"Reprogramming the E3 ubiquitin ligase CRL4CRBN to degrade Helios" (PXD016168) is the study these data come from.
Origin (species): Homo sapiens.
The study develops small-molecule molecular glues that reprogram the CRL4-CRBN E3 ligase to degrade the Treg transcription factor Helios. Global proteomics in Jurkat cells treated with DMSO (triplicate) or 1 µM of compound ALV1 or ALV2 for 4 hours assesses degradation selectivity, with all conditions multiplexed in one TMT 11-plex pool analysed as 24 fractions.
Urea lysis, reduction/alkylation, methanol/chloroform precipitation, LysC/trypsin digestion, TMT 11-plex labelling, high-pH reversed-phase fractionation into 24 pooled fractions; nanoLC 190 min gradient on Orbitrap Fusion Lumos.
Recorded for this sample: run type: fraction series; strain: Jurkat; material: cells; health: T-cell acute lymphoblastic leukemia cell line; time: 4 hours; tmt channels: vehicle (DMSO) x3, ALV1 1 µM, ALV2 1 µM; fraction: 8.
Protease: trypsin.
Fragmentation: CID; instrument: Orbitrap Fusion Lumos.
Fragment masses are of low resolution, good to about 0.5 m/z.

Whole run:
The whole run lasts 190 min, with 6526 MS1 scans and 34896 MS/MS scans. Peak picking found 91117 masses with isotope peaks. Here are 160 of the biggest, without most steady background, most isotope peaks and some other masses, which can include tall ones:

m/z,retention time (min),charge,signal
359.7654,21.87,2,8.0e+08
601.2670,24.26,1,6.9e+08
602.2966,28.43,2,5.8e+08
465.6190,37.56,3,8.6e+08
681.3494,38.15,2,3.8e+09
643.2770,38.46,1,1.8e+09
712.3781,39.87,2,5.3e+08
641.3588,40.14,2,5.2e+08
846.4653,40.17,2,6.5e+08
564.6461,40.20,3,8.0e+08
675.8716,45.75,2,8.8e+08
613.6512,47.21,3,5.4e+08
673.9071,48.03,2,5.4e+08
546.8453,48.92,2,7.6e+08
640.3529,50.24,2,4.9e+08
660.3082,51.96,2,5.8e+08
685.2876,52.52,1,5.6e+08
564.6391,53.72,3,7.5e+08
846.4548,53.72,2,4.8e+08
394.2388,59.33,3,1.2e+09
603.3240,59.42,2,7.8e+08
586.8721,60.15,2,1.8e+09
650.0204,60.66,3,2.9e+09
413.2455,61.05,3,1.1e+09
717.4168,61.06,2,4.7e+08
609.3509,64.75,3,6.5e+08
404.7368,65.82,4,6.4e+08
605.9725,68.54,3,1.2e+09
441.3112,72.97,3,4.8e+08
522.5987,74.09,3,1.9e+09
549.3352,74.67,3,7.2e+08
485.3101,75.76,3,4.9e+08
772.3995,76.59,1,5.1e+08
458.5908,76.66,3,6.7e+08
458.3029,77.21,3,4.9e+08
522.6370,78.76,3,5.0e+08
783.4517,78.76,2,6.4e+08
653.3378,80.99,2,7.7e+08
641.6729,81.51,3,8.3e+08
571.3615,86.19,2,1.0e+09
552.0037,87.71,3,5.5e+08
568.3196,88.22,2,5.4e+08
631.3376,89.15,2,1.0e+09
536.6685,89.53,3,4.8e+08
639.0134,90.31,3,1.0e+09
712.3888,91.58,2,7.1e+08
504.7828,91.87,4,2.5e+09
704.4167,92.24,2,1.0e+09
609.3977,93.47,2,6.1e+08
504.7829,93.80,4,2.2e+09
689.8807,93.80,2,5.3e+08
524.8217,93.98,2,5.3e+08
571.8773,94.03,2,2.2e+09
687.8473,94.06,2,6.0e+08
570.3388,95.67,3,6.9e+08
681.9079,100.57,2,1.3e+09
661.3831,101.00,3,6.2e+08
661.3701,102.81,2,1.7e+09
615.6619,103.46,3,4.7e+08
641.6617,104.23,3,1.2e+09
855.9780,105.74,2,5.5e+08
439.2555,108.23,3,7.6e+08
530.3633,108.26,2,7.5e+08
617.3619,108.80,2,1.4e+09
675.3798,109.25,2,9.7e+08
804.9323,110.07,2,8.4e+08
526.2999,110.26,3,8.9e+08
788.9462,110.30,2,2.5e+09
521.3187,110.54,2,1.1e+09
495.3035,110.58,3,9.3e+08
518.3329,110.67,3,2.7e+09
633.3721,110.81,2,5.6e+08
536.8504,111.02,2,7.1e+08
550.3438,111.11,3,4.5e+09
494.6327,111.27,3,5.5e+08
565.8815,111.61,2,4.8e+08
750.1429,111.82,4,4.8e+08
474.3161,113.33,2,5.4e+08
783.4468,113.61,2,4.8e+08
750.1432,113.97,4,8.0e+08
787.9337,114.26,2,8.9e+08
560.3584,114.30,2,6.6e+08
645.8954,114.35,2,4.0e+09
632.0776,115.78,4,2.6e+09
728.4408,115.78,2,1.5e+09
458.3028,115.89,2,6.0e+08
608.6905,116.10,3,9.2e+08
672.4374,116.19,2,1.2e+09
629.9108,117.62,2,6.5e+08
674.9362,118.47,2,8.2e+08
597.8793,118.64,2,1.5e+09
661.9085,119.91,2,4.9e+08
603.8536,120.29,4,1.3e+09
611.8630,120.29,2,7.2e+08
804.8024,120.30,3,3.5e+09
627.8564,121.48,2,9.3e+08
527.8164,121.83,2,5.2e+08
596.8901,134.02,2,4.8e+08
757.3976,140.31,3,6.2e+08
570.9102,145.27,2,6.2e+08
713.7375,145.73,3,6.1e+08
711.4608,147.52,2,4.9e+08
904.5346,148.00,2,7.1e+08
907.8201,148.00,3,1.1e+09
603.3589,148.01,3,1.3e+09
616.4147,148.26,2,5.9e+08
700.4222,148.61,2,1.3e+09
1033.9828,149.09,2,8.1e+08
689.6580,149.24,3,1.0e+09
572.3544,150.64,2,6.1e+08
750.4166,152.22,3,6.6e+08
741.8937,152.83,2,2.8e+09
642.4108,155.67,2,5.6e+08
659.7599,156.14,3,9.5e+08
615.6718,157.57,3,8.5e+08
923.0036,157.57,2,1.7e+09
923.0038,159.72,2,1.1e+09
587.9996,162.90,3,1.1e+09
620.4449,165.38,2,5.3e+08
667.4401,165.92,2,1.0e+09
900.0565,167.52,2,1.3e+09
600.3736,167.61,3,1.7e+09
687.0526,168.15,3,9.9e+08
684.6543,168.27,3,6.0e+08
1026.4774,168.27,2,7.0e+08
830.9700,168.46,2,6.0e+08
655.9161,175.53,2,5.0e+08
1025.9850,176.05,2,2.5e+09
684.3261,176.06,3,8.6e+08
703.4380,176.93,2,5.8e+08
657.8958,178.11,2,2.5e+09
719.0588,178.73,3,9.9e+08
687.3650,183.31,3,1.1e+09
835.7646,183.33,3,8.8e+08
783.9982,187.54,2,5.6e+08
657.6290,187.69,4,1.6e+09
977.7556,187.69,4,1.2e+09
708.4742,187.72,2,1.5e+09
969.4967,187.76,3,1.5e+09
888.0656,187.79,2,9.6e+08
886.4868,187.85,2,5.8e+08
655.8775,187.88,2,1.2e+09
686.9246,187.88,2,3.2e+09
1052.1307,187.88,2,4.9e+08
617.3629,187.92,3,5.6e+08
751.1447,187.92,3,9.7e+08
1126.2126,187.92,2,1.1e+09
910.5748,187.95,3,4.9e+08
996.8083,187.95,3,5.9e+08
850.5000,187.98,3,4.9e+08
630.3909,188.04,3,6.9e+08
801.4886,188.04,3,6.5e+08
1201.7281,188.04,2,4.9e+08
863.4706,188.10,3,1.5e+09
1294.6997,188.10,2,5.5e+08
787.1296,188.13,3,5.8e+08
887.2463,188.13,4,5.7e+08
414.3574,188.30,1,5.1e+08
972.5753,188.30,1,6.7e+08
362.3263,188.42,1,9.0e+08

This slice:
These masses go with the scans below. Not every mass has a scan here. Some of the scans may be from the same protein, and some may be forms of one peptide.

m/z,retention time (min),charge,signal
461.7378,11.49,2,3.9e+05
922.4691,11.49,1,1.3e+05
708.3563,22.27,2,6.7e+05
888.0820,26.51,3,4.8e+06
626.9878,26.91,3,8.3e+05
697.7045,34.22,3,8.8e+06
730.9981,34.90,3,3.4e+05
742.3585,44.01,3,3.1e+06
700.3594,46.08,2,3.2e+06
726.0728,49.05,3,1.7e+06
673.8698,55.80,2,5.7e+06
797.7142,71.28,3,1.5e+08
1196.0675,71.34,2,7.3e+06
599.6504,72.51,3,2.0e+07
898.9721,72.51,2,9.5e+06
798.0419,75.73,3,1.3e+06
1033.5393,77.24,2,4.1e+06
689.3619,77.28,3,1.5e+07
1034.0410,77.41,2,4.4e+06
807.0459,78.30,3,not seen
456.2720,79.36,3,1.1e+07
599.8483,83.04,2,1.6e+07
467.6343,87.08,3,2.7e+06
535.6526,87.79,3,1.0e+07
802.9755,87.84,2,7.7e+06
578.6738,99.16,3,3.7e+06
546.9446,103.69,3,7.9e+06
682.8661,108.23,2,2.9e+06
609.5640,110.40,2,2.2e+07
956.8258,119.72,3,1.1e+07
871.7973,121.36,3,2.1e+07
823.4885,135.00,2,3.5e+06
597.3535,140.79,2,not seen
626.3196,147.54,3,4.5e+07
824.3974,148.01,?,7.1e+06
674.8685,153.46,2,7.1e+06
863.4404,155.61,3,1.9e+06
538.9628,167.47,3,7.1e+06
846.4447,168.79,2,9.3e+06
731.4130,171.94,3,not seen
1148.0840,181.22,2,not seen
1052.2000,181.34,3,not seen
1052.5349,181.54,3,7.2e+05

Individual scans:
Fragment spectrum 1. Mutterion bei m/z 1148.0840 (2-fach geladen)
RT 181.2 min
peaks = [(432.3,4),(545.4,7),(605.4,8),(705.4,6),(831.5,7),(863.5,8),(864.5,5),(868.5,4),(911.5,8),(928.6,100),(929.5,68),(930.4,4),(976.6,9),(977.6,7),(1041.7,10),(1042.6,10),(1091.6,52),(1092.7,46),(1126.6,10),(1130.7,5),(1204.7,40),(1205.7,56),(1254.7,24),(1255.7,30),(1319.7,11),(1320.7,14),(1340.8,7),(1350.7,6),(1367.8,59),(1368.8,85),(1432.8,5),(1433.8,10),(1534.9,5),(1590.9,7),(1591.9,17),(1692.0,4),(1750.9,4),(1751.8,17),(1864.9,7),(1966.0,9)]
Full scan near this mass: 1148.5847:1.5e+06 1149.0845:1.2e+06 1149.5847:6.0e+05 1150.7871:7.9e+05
Best match: (tmt)-TTLC(cam)GTLDYLPPEMIEGR [99%]
From: Aurora kinase A (AURKA, O14965)
Peaks accounted for: y5 at 605.4, y7 +PE at 831.5, y8 +P at 928.6, y9 +L at 1041.7, y10 +Y at 1204.7, y11 +D at 1319.7, y12 +L at 1432.8, y14 +GT at 1590.9, y15 +C(cam) at 1750.9, b2 +(tmt)-TT at 432.3, b3 +L at 545.4, b4 +C(cam) at 705.4, b6 +GT at 863.5, b7 +L at 976.6, b8 +D at 1091.6, b9 +Y at 1254.7, b10 +L at 1367.8, y8-NH3 at 911.5, b10-NH3 at 1350.7, b6 isotope at 864.5, y8 isotope at 929.5, b7 isotope at 977.6

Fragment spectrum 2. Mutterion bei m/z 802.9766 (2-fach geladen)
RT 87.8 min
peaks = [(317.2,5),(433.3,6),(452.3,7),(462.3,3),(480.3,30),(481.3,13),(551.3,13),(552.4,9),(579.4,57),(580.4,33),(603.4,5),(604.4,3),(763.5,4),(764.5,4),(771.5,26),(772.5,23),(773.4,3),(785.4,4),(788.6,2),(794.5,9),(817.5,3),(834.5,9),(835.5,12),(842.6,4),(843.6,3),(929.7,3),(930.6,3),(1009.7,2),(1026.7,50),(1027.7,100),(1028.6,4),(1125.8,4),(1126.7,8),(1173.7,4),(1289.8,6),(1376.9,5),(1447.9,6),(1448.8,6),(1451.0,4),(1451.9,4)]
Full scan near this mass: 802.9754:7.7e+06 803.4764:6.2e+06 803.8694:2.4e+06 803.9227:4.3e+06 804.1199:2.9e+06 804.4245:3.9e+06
Best match: (tmt)-SYVPSAPAGLGK(tmt) [99%]
From: GRAM domain-containing protein 4 (GRAMD4, Q6IC98)
Peaks accounted for: y2 +GK(tmt) at 433.3, y4 +GL at 603.4, y6 +PA at 771.5, y7 +A at 842.6, y8 +S at 929.7, y9 +P at 1026.7, y10 +V at 1125.8, b1 +(tmt)-S at 317.2, b2 +Y at 480.3, b3 +V at 579.4, b5 +PS at 763.5, b6 +A at 834.5, y9-NH3 at 1009.7, b2-H2O at 462.3, b6-NH3 at 817.5, a2 at 452.3, a3 at 551.3, b2 isotope at 481.3

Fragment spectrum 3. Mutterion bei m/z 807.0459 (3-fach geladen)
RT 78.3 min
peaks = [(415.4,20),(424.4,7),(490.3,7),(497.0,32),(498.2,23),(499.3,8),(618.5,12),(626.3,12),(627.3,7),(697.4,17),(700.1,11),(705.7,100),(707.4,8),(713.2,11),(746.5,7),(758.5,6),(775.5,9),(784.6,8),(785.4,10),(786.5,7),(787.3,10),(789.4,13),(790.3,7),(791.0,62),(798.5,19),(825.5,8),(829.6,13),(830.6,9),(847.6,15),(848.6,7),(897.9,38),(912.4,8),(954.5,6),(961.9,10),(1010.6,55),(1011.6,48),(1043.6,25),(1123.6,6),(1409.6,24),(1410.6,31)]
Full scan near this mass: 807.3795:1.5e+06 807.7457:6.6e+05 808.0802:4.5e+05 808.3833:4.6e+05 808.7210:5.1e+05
Best match: (tmt)-FIQQTYPS(fo)GGEEQAQYC(cam)R [85%]; another sequence or form [15%]
From: Programmed cell death 6-interacting protein (PDCD6IP, Q8WUM4)
Peaks accounted for: y3 +YC(cam)R at 498.2, y4 +Q at 626.3, y5 +A at 697.4, y6 +Q at 825.5, y7 +E at 954.5, y12 at 1409.6, y12++ at 705.7, b2 +(tmt)-FI at 490.3, b3 +Q at 618.5, b4 +Q at 746.5, b5 +T at 847.6, b5++ at 424.4, b6 +Y at 1010.6, b14++ at 897.9, b15++ +Q at 961.9, b5-H2O at 829.6, y3 isotope at 499.3, b5 isotope at 848.6

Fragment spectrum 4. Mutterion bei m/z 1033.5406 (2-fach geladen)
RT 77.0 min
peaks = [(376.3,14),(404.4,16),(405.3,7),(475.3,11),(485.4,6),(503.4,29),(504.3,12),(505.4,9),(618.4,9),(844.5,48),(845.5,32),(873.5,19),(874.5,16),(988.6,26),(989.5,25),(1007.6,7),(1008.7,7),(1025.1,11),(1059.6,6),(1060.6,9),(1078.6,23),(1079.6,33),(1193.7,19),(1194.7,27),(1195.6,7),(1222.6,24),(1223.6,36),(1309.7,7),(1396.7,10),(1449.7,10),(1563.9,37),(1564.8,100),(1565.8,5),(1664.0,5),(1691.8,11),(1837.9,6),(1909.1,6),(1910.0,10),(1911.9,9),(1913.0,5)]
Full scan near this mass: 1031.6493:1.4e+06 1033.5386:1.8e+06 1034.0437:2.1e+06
Best match: (tmt)-SSVPASDDAYPEIEK(tmt) [99%]
From: Securin (PTTG1, O95997) (or a close relative)
Peaks accounted for: y2 +EK(tmt) at 505.4, y3 +I at 618.4, y5 +PE at 844.5, y6 +Y at 1007.6, y7 +A at 1078.6, y8 +D at 1193.7, y12 at 1563.9, b2 +(tmt)-SS at 404.4, b3 +V at 503.4, b7 at 873.5, b8 +D at 988.6, b9 +A at 1059.6, b10 +Y at 1222.6, y7-H2O at 1060.6, y11-NH3 at 1449.7, b3-H2O at 485.4, a3 at 475.3, a10 at 1194.7, y1 or a2 at 376.3, b3 isotope at 504.3, y5 isotope at 845.5

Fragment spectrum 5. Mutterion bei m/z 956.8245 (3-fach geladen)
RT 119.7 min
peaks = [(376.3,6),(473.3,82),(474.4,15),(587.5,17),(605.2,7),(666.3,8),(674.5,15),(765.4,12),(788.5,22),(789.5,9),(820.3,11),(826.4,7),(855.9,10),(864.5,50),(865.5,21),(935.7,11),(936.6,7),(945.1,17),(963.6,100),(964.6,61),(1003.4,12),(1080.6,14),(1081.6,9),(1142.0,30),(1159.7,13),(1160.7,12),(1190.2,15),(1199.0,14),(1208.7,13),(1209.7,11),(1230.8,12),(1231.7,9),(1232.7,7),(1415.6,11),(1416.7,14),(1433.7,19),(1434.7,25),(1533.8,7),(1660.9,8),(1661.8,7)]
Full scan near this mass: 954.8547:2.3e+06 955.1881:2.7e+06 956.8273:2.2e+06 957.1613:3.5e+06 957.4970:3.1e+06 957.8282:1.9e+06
Best match: (tmt)-TYGDVVVPVANC(cam)GVQEYNSNPK(tmt) [99%]
From: 2-oxoglutarate and iron-dependent oxygenase JMJD4 (JMJD4, Q9H9V9)
Peaks accounted for: y1 +K(tmt) at 376.3, y2 +P at 473.3, y3 +N at 587.5, y4 +S at 674.5, y5 +N at 788.5, y7 +EY at 1080.6, y8 +Q at 1208.7, y8++ at 605.2, y12++ at 820.3, y13++ +A at 855.9, y16++ +VPV at 1003.4, b4 at 666.3, b5 +V at 765.4, b6 +V at 864.5, b7 +V at 963.6, b9 +PV at 1159.7, b10 +A at 1230.8, b14 at 1660.9, b19++ at 1142.0, b20++ +N at 1199.0, a7 at 935.7, a13 at 1533.8, y2 isotope at 474.4, y5 isotope at 789.5, b6 isotope at 865.5, b7 isotope at 964.6, y7 isotope at 1081.6, b9 isotope at 1160.7, y8 isotope at 1209.7, b10 isotope at 1231.7, b14 isotope at 1661.8

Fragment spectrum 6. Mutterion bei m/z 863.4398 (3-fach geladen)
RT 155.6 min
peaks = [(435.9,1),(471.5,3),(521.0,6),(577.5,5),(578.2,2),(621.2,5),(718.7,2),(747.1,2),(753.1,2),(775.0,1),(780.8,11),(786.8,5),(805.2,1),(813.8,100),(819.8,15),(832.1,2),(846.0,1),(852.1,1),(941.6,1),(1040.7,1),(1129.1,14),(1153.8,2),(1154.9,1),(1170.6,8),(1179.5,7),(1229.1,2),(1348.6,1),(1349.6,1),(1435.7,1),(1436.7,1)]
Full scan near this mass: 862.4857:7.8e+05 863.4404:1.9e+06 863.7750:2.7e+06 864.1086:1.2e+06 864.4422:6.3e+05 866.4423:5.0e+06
Best match: (tmt)-GTLQLAGAVISPSDEDSHTFTVN [90%]
From: Oxysterol-binding protein-related protein 11 (OSBPL11, Q9BXB4)
Peaks accounted for: y12 at 1348.6, y13 +S at 1435.7, b6 at 813.8, b8++ +GA at 471.5, b9 +V at 1040.7, b9++ at 521.0, b10 +I at 1153.8, b10++ at 577.5, b11++ +S at 621.2, b21++ at 1179.5, b22+++ +V at 819.8, b10 isotope at 1154.9, y12 isotope at 1349.6, y13 isotope at 1436.7

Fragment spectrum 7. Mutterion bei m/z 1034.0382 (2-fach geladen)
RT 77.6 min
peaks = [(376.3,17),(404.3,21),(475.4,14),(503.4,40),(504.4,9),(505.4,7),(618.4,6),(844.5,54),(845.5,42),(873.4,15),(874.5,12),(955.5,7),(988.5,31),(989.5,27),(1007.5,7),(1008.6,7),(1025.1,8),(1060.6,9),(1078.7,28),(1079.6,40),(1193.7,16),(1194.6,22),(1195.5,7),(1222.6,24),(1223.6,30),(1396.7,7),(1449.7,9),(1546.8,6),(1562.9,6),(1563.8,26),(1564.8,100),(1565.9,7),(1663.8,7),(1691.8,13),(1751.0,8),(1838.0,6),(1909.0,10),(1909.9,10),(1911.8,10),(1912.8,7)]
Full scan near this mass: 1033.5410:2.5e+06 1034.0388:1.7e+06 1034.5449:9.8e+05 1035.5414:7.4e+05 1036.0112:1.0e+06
Best match: (tmt)-SSVPASDDAYPEIEK(tmt) at M+1 [99%]
From: Securin (PTTG1, O95997) (or a close relative)
Peaks accounted for: y2 +EK(tmt) at 505.4, y3 +I at 618.4, y5 +PE at 844.5, y6 +Y at 1007.5, y7 +A at 1078.7, y8 +D at 1193.7, y12 at 1563.8, b2 +(tmt)-SS at 404.3, b3 +V at 503.4, b7 at 873.4, b8 +D at 988.5, b10 +AY at 1222.6, y7-H2O at 1060.6, y11-NH3 at 1449.7, y12-NH3 at 1546.8, a3 at 475.4, a10 at 1194.6, y1 or a2 at 376.3, b3 isotope at 504.4

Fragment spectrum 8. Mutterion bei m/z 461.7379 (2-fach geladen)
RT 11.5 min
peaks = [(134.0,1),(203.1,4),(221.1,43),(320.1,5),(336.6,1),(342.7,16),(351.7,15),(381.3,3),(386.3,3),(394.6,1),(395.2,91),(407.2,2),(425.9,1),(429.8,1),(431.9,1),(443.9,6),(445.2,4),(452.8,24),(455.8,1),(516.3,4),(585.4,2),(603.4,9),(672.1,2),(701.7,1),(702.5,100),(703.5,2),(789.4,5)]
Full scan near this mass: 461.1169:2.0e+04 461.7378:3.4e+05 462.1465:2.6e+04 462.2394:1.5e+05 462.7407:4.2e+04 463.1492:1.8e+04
Best match: (tmt)-SQASVSD [99%]
From: Mediator of RNA polymerase II transcription subunit 15 (MED15, Q96RN5)
Peaks accounted for: y1 +D at 134.0, y2 +S at 221.1, y3 +V at 320.1, b2 +(tmt)-SQ at 445.2, b3 +A at 516.3, b4 +S at 603.4, b5 +V at 702.5, b6 +S at 789.4, y2-H2O at 203.1, prec-H2O++ at 452.8, b5 isotope at 703.5

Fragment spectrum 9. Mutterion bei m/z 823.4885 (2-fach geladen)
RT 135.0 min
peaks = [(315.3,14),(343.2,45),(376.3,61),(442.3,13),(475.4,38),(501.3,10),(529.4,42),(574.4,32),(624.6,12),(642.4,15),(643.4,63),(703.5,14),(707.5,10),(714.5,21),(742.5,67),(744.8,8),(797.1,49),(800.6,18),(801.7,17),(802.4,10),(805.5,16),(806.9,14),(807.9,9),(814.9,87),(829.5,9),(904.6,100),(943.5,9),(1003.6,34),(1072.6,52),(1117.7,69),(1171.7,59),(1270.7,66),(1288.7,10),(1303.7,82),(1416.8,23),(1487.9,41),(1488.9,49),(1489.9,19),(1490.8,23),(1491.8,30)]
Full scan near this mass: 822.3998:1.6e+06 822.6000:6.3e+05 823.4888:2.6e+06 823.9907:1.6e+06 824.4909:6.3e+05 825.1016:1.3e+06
Best match: (tmt)-LWNVSNEVVK(tmt) [99%]
From: GATOR2 complex protein WDR24 (WDR24, Q96S15)
Peaks accounted for: y1 +K(tmt) at 376.3, y2 +V at 475.4, y3 +V at 574.4, y4 +E at 703.5, y6 +SN at 904.6, y7 +V at 1003.6, y8 +N at 1117.7, y9 +W at 1303.7, b1 +(tmt)-L at 343.2, b2 +W at 529.4, b3 +N at 643.4, b4 +V at 742.5, b5 +S at 829.5, b6 +N at 943.5, b7 +E at 1072.6, b8 +V at 1171.7, b9 +V at 1270.7, y5-NH3 at 800.6, a1 at 315.3, a2 at 501.3, a4 at 714.5, prec-H2O++ at 814.9

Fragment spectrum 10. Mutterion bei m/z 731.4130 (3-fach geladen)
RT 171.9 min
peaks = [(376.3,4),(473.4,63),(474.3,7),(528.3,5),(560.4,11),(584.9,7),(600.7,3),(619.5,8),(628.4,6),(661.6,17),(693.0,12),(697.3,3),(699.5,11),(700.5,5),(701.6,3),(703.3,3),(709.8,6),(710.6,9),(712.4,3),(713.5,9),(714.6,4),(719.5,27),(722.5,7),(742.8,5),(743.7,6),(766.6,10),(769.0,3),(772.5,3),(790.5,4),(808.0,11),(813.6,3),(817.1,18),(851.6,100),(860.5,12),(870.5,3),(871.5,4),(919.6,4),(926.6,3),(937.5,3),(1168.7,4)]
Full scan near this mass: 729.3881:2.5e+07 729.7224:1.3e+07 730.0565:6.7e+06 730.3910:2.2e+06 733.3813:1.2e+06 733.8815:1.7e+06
Best match: (tmt)-NQEIVIEISFETSPK(tmt) [99%]
From: Leukotriene A-4 hydrolase (LTA4H, P09960)
Peaks accounted for: y1 +K(tmt) at 376.3, y2 +P at 473.4, y3 +S at 560.4, y4 +T at 661.6, y5 +E at 790.5, y6 +F at 937.5, b5 at 813.6, b6 +I at 926.6, b7++ +E at 528.3, b8 +I at 1168.7, b8++ at 584.9, b9++ +S at 628.4, b11++ +FE at 766.6, b12++ +T at 817.1, b13++ +S at 860.5, y5-H2O at 772.5, y6-H2O at 919.6, b4-NH3 at 697.3, b9-H2O++ at 619.5, b10-H2O++ at 693.0, b12-H2O++ at 808.0, b13-H2O++ at 851.6, y2 isotope at 474.3

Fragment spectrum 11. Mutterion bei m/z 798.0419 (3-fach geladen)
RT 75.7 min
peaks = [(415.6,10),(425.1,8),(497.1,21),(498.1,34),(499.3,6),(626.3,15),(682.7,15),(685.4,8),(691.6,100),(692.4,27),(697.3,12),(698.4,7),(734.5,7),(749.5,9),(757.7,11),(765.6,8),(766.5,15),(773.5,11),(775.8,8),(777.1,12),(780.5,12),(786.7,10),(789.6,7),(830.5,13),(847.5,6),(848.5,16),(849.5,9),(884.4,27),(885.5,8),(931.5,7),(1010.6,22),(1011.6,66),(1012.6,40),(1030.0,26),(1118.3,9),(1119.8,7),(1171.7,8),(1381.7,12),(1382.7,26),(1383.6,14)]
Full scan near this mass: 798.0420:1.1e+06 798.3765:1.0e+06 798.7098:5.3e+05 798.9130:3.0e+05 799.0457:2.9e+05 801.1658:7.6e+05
Compared with scan 3, the neutral mass is about 27.01 Da lighter. Shared peaks include scan 3's b5, b6, y3, y4 and y5. Moved by the same mass, divided by the ion's charge: that scan's b14++ to 884.4, y12 to 1382.7.
Best match: (tmt)-FIQQTYPSGGEEQ(deam)AQYC(cam)R [70%]; (tmt)-FIQQ(deam)TYPSGGEEQAQYC(cam)R [5%]; another sequence or form [25%]
These differ only in where the modification sits.
From: Programmed cell death 6-interacting protein (PDCD6IP, Q8WUM4), if the peptide is right
Peaks accounted for (top candidate): y3 +YC(cam)R at 498.1, y4 +Q at 626.3, y5 +A at 697.3, y12 at 1382.7, y12++ at 691.6, y13++ +Y at 773.5, b5 at 847.5, b6 +Y at 1010.6, b13++ at 848.5, b14++ +A at 884.4, b5-NH3 at 830.5, y3 isotope at 499.3, y5 isotope at 698.4, y12 isotope at 1383.6

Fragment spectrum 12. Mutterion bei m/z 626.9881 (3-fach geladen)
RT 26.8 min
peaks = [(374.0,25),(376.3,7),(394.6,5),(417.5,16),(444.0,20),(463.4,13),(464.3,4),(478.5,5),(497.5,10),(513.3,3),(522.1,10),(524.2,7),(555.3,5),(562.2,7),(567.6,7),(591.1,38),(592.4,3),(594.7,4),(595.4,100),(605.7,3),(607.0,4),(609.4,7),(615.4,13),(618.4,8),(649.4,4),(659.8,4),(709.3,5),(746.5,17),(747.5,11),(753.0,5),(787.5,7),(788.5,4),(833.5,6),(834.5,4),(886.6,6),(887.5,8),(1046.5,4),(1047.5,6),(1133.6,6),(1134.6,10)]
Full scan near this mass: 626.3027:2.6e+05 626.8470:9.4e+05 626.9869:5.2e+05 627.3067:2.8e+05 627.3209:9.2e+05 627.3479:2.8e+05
Best match: (tmt)-NM(ox)APGAVC(cam)SPGESK(tmt) [99%]
From: 182 kDa tankyrase-1-binding protein (TNKS1BP1, Q9C0C2)
Peaks accounted for: y1 +K(tmt) at 376.3, y2 +S at 463.4, y3 +E at 592.4, y4 +G at 649.4, y5 +P at 746.5, y5++ at 374.0, y6 +S at 833.5, y6++ at 417.5, y7++ +C(cam) at 497.5, b3 +(tmt)-NM(ox)A at 562.2, b6 +PGA at 787.5, b7 +V at 886.6, b7++ at 444.0, b8 +C(cam) at 1046.5, b9 +S at 1133.6, b10-H2O++ at 607.0, y2 isotope at 464.3, y5 isotope at 747.5, b6 isotope at 788.5

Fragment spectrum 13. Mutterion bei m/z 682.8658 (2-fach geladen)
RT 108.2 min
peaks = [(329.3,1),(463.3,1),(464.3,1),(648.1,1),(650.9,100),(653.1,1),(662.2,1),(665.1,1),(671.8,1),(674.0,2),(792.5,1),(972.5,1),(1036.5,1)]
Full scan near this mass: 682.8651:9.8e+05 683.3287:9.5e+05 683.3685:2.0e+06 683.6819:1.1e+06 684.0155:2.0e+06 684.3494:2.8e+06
Best match: (tmt)-VYM(ox)YQLFR [60%]; another sequence or form [40%]
From: Glycogen synthase kinase-3 alpha (GSK3A, P49840), if the peptide is right
Peaks accounted for: prec-H2O++ at 674.0

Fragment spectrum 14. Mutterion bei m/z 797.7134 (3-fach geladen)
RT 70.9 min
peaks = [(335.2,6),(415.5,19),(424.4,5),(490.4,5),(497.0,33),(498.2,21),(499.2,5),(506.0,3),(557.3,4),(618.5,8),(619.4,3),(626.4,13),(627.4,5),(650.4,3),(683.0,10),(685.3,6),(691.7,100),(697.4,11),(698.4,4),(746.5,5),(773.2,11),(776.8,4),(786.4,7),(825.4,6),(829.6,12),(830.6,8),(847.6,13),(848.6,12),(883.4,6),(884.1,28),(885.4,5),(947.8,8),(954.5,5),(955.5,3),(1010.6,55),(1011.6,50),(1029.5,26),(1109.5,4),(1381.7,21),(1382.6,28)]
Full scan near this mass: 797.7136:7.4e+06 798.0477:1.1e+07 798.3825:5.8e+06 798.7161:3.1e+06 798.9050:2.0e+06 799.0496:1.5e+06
Relative to scan 3, the neutral mass is about 28.00 Da lighter. Recurring here: scan 3's b5, b5++, b6, y3, y4, y5, y6 and y7. Shifted by that mass, divided by the ion's charge: that scan's b14++ to 883.4, y12 to 1381.7, y12++ to 691.7.
Best match: (tmt)-FIQQTYPSGGEEQAQYC(cam)R [99%]
From: Programmed cell death 6-interacting protein (PDCD6IP, Q8WUM4)
Peaks accounted for: y2 +C(cam)R at 335.2, y3 +Y at 498.2, y4 +Q at 626.4, y5 +A at 697.4, y6 +Q at 825.4, y7 +E at 954.5, y12 at 1381.7, y12++ at 691.7, y13++ +Y at 773.2, b2 +(tmt)-FI at 490.4, b3 +Q at 618.5, b4 +Q at 746.5, b5 +T at 847.6, b5++ at 424.4, b6 +Y at 1010.6, b14++ at 883.4, b16++ +QY at 1029.5, b5-H2O at 829.6, y3 isotope at 499.2, b3 isotope at 619.4, y4 isotope at 627.4, y5 isotope at 698.4, y7 isotope at 955.5

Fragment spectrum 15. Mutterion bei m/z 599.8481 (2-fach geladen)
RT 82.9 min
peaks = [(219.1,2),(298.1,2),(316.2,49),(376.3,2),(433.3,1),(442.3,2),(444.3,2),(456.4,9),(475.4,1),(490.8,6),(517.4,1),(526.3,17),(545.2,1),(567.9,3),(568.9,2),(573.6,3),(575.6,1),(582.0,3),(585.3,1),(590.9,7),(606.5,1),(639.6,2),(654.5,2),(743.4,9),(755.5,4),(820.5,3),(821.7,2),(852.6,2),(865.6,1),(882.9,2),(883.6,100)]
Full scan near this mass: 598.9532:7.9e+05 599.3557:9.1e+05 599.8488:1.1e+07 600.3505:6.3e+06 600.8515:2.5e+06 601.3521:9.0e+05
Best match: (tmt)-IIPTTQPAE [99%]
From: Oxysterol-binding protein-related protein 11 (OSBPL11, Q9BXB4)
Peaks accounted for: y3 +PAE at 316.2, y4 +Q at 444.3, y7 +PTT at 743.4, b2 +(tmt)-II at 456.4, b4 +PT at 654.5, b5 +T at 755.5, b6 +Q at 883.6, prec-H2O++ at 590.9

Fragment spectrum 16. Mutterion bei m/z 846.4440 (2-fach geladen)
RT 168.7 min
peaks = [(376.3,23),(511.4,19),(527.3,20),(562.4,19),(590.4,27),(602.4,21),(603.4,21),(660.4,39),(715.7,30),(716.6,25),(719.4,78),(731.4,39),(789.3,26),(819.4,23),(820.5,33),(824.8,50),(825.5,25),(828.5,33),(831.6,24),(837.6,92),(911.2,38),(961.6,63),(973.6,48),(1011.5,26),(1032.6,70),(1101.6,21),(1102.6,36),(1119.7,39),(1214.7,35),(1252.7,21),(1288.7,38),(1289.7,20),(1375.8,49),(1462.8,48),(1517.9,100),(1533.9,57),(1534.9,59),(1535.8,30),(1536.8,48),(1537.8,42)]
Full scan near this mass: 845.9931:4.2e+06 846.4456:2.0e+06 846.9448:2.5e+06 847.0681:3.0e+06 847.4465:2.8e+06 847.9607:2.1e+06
Best match: (tmt)-SSWEELASLGLDR [99%]
From: Splicing factor 3A subunit 3 (SF3A3, Q12874)
Peaks accounted for: y6 at 660.4, y7 +A at 731.4, y9 +EL at 973.6, y10 +E at 1102.6, y11 +W at 1288.7, y12 +S at 1375.8, b3 +(tmt)-SSW at 590.4, b4 +E at 719.4, b6 +EL at 961.6, b7 +A at 1032.6, b8 +S at 1119.7, b12 at 1517.9, b8-H2O at 1101.6, b9-H2O at 1214.7, a2 at 376.3, a3 at 562.4, prec-H2O++ at 837.6

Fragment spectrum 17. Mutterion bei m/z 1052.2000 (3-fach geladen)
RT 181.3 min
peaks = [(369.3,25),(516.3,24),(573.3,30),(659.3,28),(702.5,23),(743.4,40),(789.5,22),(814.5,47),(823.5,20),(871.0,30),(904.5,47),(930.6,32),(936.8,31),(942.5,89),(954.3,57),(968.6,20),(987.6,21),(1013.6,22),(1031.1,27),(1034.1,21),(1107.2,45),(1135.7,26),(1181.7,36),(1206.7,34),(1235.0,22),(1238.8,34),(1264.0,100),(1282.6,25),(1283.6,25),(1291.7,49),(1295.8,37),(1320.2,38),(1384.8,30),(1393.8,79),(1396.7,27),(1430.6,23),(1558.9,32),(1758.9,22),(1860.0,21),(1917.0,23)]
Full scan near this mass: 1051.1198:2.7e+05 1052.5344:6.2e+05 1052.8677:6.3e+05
Best match: (tmt)-SQASVSDPMNALQSLTGGPAAGAAGIGM(ox)PPR [99%]
From: Mediator of RNA polymerase II transcription subunit 15 (MED15, Q96RN5)
Peaks accounted for: y3 +PPR at 369.3, y5 +GM(ox) at 573.3, y7 +GI at 743.4, y8 +A at 814.5, y10 +GA at 942.5, y11 +A at 1013.6, y13 +PA at 1181.7, y14 +G at 1238.8, y15 +G at 1295.8, y16 +T at 1396.7, b5 at 702.5, b6 +S at 789.5, b7 +D at 904.5, b11++ at 659.3, b12 +L at 1430.6, b13 +Q at 1558.9, b14++ +S at 823.5, b15 +L at 1758.9, b16 +T at 1860.0, b16++ at 930.6, b17 +G at 1917.0, b18++ +G at 987.6, b21++ +PAA at 1107.2, b22++ +G at 1135.7, b24++ +AA at 1206.7, b25++ +G at 1235.0, b26++ +I at 1291.7, b28++ +GM(ox) at 1393.8, b15-H2O++ at 871.0, b26-H2O++ at 1282.6, b28-H2O++ at 1384.8, y4 or b3 at 516.3, y28++ or b27++ at 1320.2

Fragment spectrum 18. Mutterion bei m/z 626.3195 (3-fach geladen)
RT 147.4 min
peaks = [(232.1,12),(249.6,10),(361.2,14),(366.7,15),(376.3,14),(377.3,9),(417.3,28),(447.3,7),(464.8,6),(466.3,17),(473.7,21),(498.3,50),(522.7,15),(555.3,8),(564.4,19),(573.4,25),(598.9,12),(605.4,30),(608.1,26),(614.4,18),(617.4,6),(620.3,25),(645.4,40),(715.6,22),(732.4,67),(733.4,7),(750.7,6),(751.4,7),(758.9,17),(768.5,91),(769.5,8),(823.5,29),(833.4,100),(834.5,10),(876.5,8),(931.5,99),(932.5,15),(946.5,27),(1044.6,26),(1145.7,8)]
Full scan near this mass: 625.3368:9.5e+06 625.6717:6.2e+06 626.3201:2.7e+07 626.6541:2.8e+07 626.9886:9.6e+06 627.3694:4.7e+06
Best match: (tmt)-FVEYYLTSFHEGR [99%]
From: Oxysterol-binding protein-related protein 11 (OSBPL11, Q9BXB4)
Peaks accounted for: y2 +GR at 232.1, y3 +E at 361.2, y4 +H at 498.3, y4++ at 249.6, y5 +F at 645.4, y6 +S at 732.4, y6++ at 366.7, y7 +T at 833.4, y7++ at 417.3, y8 +L at 946.5, y8++ at 473.7, y9++ +Y at 555.3, b3 +(tmt)-FVE at 605.4, b4 +Y at 768.5, b5 +Y at 931.5, b5++ at 466.3, b6 +L at 1044.6, b6++ at 522.7, b7 +T at 1145.7, b7++ at 573.4, b10++ +SFH at 758.9, b11++ +E at 823.5, y8-H2O++ at 464.8, b7-H2O++ at 564.4, b8-H2O++ at 608.1, prec-H2O+++ at 620.3, y6 isotope at 733.4, b4 isotope at 769.5, y7 isotope at 834.5, b5 isotope at 932.5

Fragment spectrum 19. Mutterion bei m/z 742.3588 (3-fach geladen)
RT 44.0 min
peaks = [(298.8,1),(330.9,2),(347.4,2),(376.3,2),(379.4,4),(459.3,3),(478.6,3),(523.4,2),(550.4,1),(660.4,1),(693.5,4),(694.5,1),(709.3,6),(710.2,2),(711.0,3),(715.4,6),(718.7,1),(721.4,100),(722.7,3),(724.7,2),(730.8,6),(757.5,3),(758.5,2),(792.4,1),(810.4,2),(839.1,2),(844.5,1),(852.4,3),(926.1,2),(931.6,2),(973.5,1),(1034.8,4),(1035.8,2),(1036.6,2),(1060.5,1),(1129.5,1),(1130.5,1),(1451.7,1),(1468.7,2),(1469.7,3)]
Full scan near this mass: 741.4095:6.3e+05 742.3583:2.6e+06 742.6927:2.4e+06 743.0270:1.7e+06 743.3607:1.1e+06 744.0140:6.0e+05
Best match: (tmt)-ENYSSYSSFSSPHM(ox)K(tmt) [90%]
From: DBIRD complex subunit ZNF326 (ZNF326, Q5BKZ1)
Peaks accounted for: y1 +K(tmt) at 376.3, y3++ +HM(ox) at 330.9, y4 +P at 757.5, y4++ at 379.4, b11 at 1468.7, y4 isotope at 758.5

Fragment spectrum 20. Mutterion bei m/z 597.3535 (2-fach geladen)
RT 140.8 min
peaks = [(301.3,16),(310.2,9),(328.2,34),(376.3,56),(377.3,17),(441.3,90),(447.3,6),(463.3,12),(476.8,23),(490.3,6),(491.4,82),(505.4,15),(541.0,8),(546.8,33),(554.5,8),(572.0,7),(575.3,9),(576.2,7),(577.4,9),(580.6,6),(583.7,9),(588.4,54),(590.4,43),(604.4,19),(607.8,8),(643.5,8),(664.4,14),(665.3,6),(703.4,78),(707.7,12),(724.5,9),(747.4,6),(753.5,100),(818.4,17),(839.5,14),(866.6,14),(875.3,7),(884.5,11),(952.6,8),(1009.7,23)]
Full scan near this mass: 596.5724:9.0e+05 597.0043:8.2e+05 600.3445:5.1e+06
Best match: (ac)-ATLIYVDK(tmt) [99%]
From: Securin (PTTG1, O95997) (or a close relative)
Peaks accounted for: y1 +K(tmt) at 376.3, y2 +D at 491.4, y3 +V at 590.4, y4 +Y at 753.5, y5 +I at 866.6, y6++ +L at 490.3, y7++ +T at 541.0, b3 +(ac)-ATL at 328.2, b4 +I at 441.3, b5 +Y at 604.4, b6 +V at 703.4, b7 +D at 818.4, b3-H2O at 310.2, prec-H2O++ at 588.4

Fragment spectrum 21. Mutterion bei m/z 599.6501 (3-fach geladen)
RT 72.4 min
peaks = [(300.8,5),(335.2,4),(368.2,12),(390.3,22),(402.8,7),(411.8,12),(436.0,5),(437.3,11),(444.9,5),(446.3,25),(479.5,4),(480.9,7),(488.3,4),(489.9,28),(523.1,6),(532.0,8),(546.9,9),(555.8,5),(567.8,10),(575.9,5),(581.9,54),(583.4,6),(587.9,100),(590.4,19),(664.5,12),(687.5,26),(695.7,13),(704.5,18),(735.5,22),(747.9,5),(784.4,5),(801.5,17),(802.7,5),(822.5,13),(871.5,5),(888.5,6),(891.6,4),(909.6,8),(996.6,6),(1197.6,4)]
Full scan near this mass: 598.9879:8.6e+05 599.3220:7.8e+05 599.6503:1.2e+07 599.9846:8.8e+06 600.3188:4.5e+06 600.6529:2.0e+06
Best match: (tmt)-SFSLASSSNSPISQR [99%]
From: Oxysterol-binding protein-related protein 11 (OSBPL11, Q9BXB4)
Peaks accounted for: y3 +SQR at 390.3, y5++ +PI at 300.8, y6 +S at 687.5, y7 +N at 801.5, y8 +S at 888.5, y8++ at 444.9, y9++ +S at 488.3, y10++ +S at 532.0, y11++ +A at 567.8, b4 at 664.5, b5 +A at 735.5, b5++ at 368.2, b6 +S at 822.5, b6++ at 411.8, b7 +S at 909.6, b8 +S at 996.6, b9++ +N at 555.8, b10 +S at 1197.6, b12++ +PI at 704.5, b13++ +S at 747.9, y5-NH3 at 583.4, y7-NH3 at 784.4, y8-NH3 at 871.5, b7-H2O at 891.6, b8-H2O++ at 489.9, b9-H2O++ at 546.9, b10-H2O++ at 590.4, b12-H2O++ at 695.7, b2-H2O or b7-H2O++ at 446.3

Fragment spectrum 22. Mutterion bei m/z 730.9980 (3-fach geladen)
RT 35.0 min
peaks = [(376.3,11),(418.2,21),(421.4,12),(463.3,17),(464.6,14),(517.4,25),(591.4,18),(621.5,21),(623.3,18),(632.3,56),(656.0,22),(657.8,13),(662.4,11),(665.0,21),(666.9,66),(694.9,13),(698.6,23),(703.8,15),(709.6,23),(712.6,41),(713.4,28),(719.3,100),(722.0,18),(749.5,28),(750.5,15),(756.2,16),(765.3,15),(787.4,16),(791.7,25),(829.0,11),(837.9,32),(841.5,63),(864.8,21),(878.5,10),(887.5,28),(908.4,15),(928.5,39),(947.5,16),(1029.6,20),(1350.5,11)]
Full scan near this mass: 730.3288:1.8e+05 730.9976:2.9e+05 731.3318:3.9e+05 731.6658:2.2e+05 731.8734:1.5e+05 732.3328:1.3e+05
Best match: (tmt)-M(ox)C(cam)SYC(cam)SQTSPNLVENR [99%]
From: Zinc finger MYM-type protein 6 (ZMYM6, O95789)
Peaks accounted for: y3 +ENR at 418.2, y4 +V at 517.4, y7 +PNL at 841.5, y7++ at 421.4, y8 +S at 928.5, y8++ at 464.6, y9 +T at 1029.6, y15++ at 908.4, b4 at 787.4, b5 +C(cam) at 947.5, b8++ +SQT at 632.3, b9 +S at 1350.5, b12++ +PNL at 837.9, b13++ +V at 887.5, b9-H2O++ at 666.9, b12-H2O++ at 829.0, b13-H2O++ at 878.5, y11++ or b8-H2O++ at 623.3

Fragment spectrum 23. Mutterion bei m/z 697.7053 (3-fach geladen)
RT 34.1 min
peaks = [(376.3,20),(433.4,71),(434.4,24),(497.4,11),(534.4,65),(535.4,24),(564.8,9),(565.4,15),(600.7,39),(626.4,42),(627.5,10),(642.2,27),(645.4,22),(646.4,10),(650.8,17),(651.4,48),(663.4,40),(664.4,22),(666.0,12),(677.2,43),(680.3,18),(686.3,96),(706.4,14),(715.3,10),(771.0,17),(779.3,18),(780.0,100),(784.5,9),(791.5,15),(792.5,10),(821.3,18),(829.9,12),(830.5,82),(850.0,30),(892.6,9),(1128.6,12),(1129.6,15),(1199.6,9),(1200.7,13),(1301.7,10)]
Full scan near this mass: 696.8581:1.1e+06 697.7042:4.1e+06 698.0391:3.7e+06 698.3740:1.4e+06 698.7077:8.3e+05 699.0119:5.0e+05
Best match: (tmt)-PAVEASTGGEATQETGK(tmt) [99%]
From: 182 kDa tankyrase-1-binding protein (TNKS1BP1, Q9C0C2)
Peaks accounted for: y1 +K(tmt) at 376.3, y2 +G at 433.4, y3 +T at 534.4, y4 +E at 663.4, y5 +Q at 791.5, y6 +T at 892.6, b3 +(tmt)-PAV at 497.4, b4 +E at 626.4, b6 +AS at 784.5, b10 at 1128.6, b10++ at 564.8, b11 +A at 1199.6, b11++ at 600.7, b12++ +T at 650.8, b13++ +Q at 715.3, b14++ +E at 779.3, b15++ +T at 829.9, y4-H2O or y11-H2O++ at 645.4, y2 isotope at 434.4, y3 isotope at 535.4, b4 isotope at 627.5, y4 isotope at 664.4, y5 isotope at 792.5

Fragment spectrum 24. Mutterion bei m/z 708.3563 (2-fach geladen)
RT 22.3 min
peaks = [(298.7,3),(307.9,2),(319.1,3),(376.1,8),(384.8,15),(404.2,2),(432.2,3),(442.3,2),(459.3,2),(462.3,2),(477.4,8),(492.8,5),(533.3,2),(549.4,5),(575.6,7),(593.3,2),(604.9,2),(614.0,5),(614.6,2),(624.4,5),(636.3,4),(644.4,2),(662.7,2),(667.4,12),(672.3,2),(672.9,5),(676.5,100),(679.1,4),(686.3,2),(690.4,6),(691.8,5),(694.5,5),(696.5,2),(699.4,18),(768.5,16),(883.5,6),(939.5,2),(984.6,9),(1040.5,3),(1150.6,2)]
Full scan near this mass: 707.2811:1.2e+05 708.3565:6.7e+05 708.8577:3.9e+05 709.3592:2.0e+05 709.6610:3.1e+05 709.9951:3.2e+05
Best match: (ac)-M(ox)EITDGPHTK(tmt) [99%]
From: T-cell acute lymphocytic leukemia protein 1 (TAL1, P17542)
Peaks accounted for: y2 +TK(tmt) at 477.4, y5 +GPH at 768.5, y5++ at 384.8, y6 +D at 883.5, y6++ at 442.3, y7 +T at 984.6, y7++ at 492.8, y8++ +I at 549.4, y9++ +E at 614.0, b2 +(ac)-M(ox)E at 319.1, b3 +I at 432.2, b4 +T at 533.3, b8 at 939.5, b9 +T at 1040.5, y4-NH3 at 694.5, a3 at 404.2, prec-H2O++ at 699.4

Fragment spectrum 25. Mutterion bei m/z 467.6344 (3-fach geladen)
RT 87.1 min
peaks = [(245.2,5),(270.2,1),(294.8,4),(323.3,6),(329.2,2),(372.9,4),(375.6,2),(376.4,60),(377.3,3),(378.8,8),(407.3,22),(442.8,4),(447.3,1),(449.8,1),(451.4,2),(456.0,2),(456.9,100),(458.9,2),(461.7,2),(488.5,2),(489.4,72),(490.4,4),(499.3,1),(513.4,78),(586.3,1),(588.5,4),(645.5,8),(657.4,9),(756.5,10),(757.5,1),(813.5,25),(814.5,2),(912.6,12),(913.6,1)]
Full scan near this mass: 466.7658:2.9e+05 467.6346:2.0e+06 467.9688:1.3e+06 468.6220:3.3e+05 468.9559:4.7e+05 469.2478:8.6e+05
Best match: (tmt)-TLGSQPVLK(tmt) [75%]; (tmt)-PVGSSVRLK(tmt) [5%]; another sequence or form [20%]
More than one peptide fits the precursor and some of the fragments.
From: Semaphorin-4A (SEMA4A, Q9H3S1), if the peptide is right
Peaks accounted for (top candidate): y1 +K(tmt) at 376.4, y2 +L at 489.4, y2++ at 245.2, b7 at 912.6, b7++ at 456.9, b8++ +L at 513.4, y5++ or b6++ at 407.3, b6 or y5 at 813.5, y1 isotope at 377.3, y2 isotope at 490.4, b7 isotope at 913.6

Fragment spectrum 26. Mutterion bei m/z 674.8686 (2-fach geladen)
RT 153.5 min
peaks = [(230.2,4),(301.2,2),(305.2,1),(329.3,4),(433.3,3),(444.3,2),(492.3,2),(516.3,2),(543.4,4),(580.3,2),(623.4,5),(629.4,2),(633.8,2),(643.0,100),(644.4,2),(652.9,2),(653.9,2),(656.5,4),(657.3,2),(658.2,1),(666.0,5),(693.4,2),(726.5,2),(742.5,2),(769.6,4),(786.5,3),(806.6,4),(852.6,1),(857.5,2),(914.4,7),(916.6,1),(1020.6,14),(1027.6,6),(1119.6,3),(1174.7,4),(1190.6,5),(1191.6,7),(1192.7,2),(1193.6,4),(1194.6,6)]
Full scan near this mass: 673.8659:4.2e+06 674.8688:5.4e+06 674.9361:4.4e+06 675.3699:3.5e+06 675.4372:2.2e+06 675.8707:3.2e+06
Best match: (tmt)-VYMYQLFR [99%]
From: Glycogen synthase kinase-3 alpha (GSK3A, P49840)
Peaks accounted for: y5 at 726.5, y6 +M at 857.5, y7 +Y at 1020.6, b1 +(tmt)-V at 329.3, b2 +Y at 492.3, b3 +M at 623.4, b4 +Y at 786.5, b5 +Q at 914.4, b6 +L at 1027.6, b7 +F at 1174.7, y2-NH3 at 305.2, a1 at 301.2, prec-H2O++ at 666.0

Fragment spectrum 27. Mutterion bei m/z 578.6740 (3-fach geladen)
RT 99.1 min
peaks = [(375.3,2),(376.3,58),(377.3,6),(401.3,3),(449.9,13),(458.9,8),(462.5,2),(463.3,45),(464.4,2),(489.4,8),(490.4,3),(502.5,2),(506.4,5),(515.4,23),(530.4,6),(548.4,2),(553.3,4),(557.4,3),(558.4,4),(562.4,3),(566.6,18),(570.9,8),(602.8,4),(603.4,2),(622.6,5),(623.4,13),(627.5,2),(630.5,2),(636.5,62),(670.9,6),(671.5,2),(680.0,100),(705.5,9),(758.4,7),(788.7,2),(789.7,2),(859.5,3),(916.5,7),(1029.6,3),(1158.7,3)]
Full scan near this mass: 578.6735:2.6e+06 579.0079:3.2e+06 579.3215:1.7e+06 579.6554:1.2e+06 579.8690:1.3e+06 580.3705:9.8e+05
Best match: (tmt)-ASELQTGLEISK(tmt) [99%]
From: Centrosomal protein CEP57L1 (CEP57L1, Q8IYX8)
Peaks accounted for: y1 +K(tmt) at 376.3, y2 +S at 463.3, y4 +EI at 705.5, b4 at 630.5, b5 +Q at 758.4, b6 +T at 859.5, b7 +G at 916.5, b7++ at 458.9, b8 +L at 1029.6, b8++ at 515.4, b9 +E at 1158.7, b10++ +I at 636.5, b11++ +S at 680.0, y3-H2O at 558.4, b7-H2O++ at 449.9, b8-H2O++ at 506.4, b9-H2O++ at 570.9, b10-H2O++ at 627.5, b11-H2O++ at 670.9, y1 isotope at 377.3, y2 isotope at 464.4

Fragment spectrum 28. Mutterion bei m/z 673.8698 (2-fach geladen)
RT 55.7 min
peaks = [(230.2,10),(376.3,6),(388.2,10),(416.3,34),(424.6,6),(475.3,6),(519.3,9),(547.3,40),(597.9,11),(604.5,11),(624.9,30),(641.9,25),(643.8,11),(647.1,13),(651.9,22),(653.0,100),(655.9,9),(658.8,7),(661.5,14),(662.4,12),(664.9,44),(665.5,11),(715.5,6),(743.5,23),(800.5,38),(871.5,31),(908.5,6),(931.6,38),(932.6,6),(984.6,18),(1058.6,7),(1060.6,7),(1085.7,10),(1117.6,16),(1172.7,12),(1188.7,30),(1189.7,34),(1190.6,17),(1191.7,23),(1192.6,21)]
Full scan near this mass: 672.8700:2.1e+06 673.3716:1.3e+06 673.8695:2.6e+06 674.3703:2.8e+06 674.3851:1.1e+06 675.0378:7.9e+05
Best match: (tmt)-GEMPVQLTSR [99%]
From: Ankyrin repeat domain-containing protein 40 (ANKRD40, Q6AI12)
Peaks accounted for: y5 at 604.5, y7 +PV at 800.5, y8 +M at 931.6, y9 +E at 1060.6, b2 +(tmt)-GE at 416.3, b3 +M at 547.3, b5 +PV at 743.5, b6 +Q at 871.5, b7 +L at 984.6, b8 +T at 1085.7, b9 +S at 1172.7, a2 at 388.2, a3 at 519.3, a5 at 715.5, prec-H2O++ at 664.9, y8 isotope at 932.6

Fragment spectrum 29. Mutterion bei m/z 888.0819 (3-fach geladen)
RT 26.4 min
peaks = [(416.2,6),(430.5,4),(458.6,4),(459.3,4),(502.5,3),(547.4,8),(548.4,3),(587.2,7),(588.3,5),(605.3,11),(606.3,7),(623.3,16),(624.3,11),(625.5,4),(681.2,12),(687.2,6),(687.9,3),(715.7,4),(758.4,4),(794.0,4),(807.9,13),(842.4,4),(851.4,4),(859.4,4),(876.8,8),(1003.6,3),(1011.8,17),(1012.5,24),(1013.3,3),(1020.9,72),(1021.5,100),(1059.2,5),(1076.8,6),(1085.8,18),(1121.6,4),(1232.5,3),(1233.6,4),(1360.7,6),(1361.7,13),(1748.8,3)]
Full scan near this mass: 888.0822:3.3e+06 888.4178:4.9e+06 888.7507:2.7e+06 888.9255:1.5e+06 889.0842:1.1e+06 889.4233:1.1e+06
Best match: TSSFAEPGGGGGGGGGGPGGSASGPGGTGGGK(tmt) [60%]; another sequence or form [40%]
From: Glycogen synthase kinase-3 alpha (GSK3A, P49840), if the peptide is right
Peaks accounted for: y4 at 547.4, y8 at 859.4, y8++ at 430.5, y10 +SG at 1003.6, y10++ at 502.5, y16++ at 715.7, y26++ at 1020.9, b6 at 623.3, b16 at 1233.6, y2-NH3 at 416.2, y26-NH3++ at 1012.5, b6-H2O at 605.3, y4 isotope at 548.4

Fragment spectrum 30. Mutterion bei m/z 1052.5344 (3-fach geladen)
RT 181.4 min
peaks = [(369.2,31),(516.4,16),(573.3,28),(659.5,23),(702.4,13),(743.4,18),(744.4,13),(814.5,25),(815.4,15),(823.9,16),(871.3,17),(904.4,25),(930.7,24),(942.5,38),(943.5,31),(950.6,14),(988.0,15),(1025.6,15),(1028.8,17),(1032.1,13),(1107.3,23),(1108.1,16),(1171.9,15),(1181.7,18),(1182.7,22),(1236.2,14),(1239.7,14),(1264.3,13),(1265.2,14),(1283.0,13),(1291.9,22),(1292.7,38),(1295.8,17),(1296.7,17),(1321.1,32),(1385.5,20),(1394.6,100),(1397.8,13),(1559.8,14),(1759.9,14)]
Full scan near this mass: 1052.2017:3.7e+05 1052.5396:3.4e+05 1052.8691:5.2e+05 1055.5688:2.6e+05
Best match: (tmt)-SQASVSDPMNALQSLTGGPAAGAAGIGM(ox)PPR at M+1 [55%]; (tmt)-SQASVSDPMN(deam)ALQSLTGGPAAGAAGIGM(ox)PPR [20%]; (tmt)-SQASVSDPMNALQ(deam)SLTGGPAAGAAGIGM(ox)PPR [10%]
Either deamidation, or the instrument picked a heavier isotope.
From: Mediator of RNA polymerase II transcription subunit 15 (MED15, Q96RN5)
Peaks accounted for (top candidate): y3 +PPR at 369.2, y5 +GM(ox) at 573.3, y7 +GI at 743.4, y8 +A at 814.5, y10 +GA at 942.5, y13 +PAA at 1181.7, y15 +GG at 1295.8, b5 at 702.4, b7 +SD at 904.4, b11++ at 659.5, b16++ at 930.7, b18++ +GG at 988.0, b21++ +PAA at 1107.3, b26++ at 1291.9, b26-H2O++ at 1283.0, b3 or y4 at 516.4, y8 isotope at 815.4, y15 isotope at 1296.7

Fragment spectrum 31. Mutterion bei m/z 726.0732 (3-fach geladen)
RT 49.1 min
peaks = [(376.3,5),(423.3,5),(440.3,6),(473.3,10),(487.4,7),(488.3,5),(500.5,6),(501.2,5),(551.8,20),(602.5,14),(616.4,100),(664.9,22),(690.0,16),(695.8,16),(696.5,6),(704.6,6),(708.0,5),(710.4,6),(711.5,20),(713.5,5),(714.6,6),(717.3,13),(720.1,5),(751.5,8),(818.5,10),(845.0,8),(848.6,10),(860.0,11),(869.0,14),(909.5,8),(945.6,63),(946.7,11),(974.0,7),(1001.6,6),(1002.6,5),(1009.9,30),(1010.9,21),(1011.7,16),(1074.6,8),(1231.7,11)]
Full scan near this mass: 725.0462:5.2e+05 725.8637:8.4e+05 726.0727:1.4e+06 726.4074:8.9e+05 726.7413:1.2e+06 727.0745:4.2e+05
Best match: (tmt)-EEAGK(tmt)EEPPPLTPPAR [99%]
From: 182 kDa tankyrase-1-binding protein (TNKS1BP1, Q9C0C2)
Peaks accounted for: y4 at 440.3, y7 +PLT at 751.5, y7++ at 376.3, y8 +P at 848.6, y9 +P at 945.6, y9++ at 473.3, y10 +E at 1074.6, y11++ +E at 602.5, y14++ +AGK(tmt) at 845.0, y15++ +E at 909.5, b4 at 616.4, b5++ +K(tmt) at 487.4, b6++ +E at 551.8, b7 +E at 1231.7, b8++ +P at 664.9, b9++ +P at 713.5, b11++ +PL at 818.5, b12++ +T at 869.0, b15++ +PPA at 1001.6, y4-NH3 at 423.3, b9-H2O++ at 704.6, b12-H2O++ at 860.0, prec-H2O+++ at 720.1, y9 isotope at 946.7

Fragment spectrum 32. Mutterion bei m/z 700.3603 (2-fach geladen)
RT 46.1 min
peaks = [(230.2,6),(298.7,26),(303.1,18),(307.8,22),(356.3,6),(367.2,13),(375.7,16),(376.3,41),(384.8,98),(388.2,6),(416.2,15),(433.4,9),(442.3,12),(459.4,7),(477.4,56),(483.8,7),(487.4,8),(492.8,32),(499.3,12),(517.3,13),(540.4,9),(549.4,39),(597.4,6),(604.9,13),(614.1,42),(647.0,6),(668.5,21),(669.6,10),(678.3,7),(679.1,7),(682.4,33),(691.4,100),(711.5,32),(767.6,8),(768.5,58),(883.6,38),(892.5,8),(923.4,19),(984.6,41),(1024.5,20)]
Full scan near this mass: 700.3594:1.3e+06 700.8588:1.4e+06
Relative to scan 24, this peptide measures about 15.99 Da lighter. Shared peaks include scan 24's y5, y5++, y6, y6++, y7, y7++, y8++ and y9++. Shifted by that mass: that scan's b2 to 303.1, b3 to 416.2, b4 to 517.3, b8 to 923.4, b9 to 1024.5.
Best match: (ac)-MEITDGPHTK(tmt) [99%]
From: T-cell acute lymphocytic leukemia protein 1 (TAL1, P17542)
Peaks accounted for: y1 +K(tmt) at 376.3, y2 +T at 477.4, y4 +PH at 711.5, y5 +G at 768.5, y5++ at 384.8, y6 +D at 883.6, y6++ at 442.3, y7 +T at 984.6, y7++ at 492.8, y8++ +I at 549.4, y9++ +E at 614.1, b2 +(ac)-ME at 303.1, b3 +I at 416.2, b4 +T at 517.3, b8 at 923.4, b9 +T at 1024.5, y2-H2O at 459.4, y3-NH3 at 597.4, y6-H2O++ at 433.4, y7-H2O++ at 483.8, y8-H2O++ at 540.4, y9-H2O++ at 604.9, b4-H2O at 499.3, a3 at 388.2, prec-H2O++ at 691.4

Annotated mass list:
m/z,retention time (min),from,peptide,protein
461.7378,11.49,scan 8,(tmt)-SQASVSD,MED15
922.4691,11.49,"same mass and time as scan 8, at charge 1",(tmt)-SQASVSD,MED15
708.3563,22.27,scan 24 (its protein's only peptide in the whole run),(ac)-M(ox)EITDGPHTK(tmt),TAL1 (rests on one peptide)
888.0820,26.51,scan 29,TSSFAEPGGGGGGGGGGPGGSASGPGGTGGGK(tmt) (uncertain),"GSK3A, if the peptide is right"
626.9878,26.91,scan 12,(tmt)-NM(ox)APGAVC(cam)SPGESK(tmt),TNKS1BP1
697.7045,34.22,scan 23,(tmt)-PAVEASTGGEATQETGK(tmt),TNKS1BP1
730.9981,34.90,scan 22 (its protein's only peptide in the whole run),(tmt)-M(ox)C(cam)SYC(cam)SQTSPNLVENR,ZMYM6 (rests on one peptide)
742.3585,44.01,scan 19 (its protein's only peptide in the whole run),(tmt)-ENYSSYSSFSSPHM(ox)K(tmt),ZNF326 (rests on one peptide)
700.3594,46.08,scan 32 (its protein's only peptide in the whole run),(ac)-MEITDGPHTK(tmt),TAL1 (rests on one peptide)
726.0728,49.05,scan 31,(tmt)-EEAGK(tmt)EEPPPLTPPAR,TNKS1BP1
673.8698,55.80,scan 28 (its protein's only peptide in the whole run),(tmt)-GEMPVQLTSR,ANKRD40 (rests on one peptide)
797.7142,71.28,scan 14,(tmt)-FIQQTYPSGGEEQAQYC(cam)R,PDCD6IP
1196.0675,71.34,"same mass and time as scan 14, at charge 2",(tmt)-FIQQTYPSGGEEQAQYC(cam)R,PDCD6IP
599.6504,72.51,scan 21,(tmt)-SFSLASSSNSPISQR,OSBPL11
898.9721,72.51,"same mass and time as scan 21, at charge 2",(tmt)-SFSLASSSNSPISQR,OSBPL11
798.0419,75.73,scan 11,(tmt)-FIQQTYPSGGEEQ(deam)AQYC(cam)R (uncertain),"PDCD6IP, if the peptide is right"
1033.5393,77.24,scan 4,(tmt)-SSVPASDDAYPEIEK(tmt),PTTG1 (or a close relative)
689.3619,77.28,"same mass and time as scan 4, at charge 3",(tmt)-SSVPASDDAYPEIEK(tmt),PTTG1 (or a close relative)
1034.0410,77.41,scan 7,(tmt)-SSVPASDDAYPEIEK(tmt) at M+1,PTTG1 (or a close relative)
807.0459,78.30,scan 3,(tmt)-FIQQTYPS(fo)GGEEQAQYC(cam)R,PDCD6IP
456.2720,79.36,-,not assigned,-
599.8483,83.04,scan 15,(tmt)-IIPTTQPAE,OSBPL11
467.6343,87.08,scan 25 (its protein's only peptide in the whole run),(tmt)-TLGSQPVLK(tmt) (uncertain),"SEMA4A, if the peptide is right (rests on one peptide)"
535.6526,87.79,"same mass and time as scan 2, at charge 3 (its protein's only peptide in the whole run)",(tmt)-SYVPSAPAGLGK(tmt),GRAMD4 (rests on one peptide)
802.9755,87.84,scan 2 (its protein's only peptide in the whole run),(tmt)-SYVPSAPAGLGK(tmt),GRAMD4 (rests on one peptide)
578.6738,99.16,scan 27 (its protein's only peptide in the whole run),(tmt)-ASELQTGLEISK(tmt),CEP57L1 (rests on one peptide)
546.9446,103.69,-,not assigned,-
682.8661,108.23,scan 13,(tmt)-VYM(ox)YQLFR (uncertain),"GSK3A, if the peptide is right"
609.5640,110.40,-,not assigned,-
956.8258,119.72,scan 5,(tmt)-TYGDVVVPVANC(cam)GVQEYNSNPK(tmt),JMJD4
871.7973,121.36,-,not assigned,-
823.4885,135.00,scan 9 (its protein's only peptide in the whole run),(tmt)-LWNVSNEVVK(tmt),WDR24 (rests on one peptide)
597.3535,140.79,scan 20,(ac)-ATLIYVDK(tmt),PTTG1 (or a close relative)
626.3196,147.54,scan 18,(tmt)-FVEYYLTSFHEGR,OSBPL11
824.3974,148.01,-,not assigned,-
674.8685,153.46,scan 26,(tmt)-VYMYQLFR,GSK3A
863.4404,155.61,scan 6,(tmt)-GTLQLAGAVISPSDEDSHTFTVN,OSBPL11
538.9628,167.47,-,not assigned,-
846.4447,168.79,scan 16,(tmt)-SSWEELASLGLDR,SF3A3
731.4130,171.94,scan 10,(tmt)-NQEIVIEISFETSPK(tmt),LTA4H
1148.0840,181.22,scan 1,(tmt)-TTLC(cam)GTLDYLPPEMIEGR,AURKA
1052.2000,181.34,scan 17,(tmt)-SQASVSDPMNALQSLTGGPAAGAAGIGM(ox)PPR,MED15
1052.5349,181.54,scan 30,(tmt)-SQASVSDPMNALQSLTGGPAAGAAGIGM(ox)PPR at M+1 (uncertain),MED15

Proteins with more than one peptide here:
- Scans 4, 7 and 20: 2 peptides of Securin (PTTG1, O95997). These scans cover residues 2-9 and 102-116 of its 202 residues. Each could also come from a close relative.
- Scans 6, 15, 18 and 21: 4 peptides of Oxysterol-binding protein-related protein 11 (OSBPL11, Q9BXB4). These scans cover residues 104-126, 172-186, 428-440 and 739-747 of its 747 residues.
- Scans 8, 17 and 30: 2 peptides of Mediator of RNA polymerase II transcription subunit 15 (MED15, Q96RN5). These scans cover residues 74-104 of its 788 residues.
- Scans 12, 23 and 31: 3 peptides of 182 kDa tankyrase-1-binding protein (TNKS1BP1, Q9C0C2). These scans cover residues 103-135 and 1289-1302 of its 1729 residues.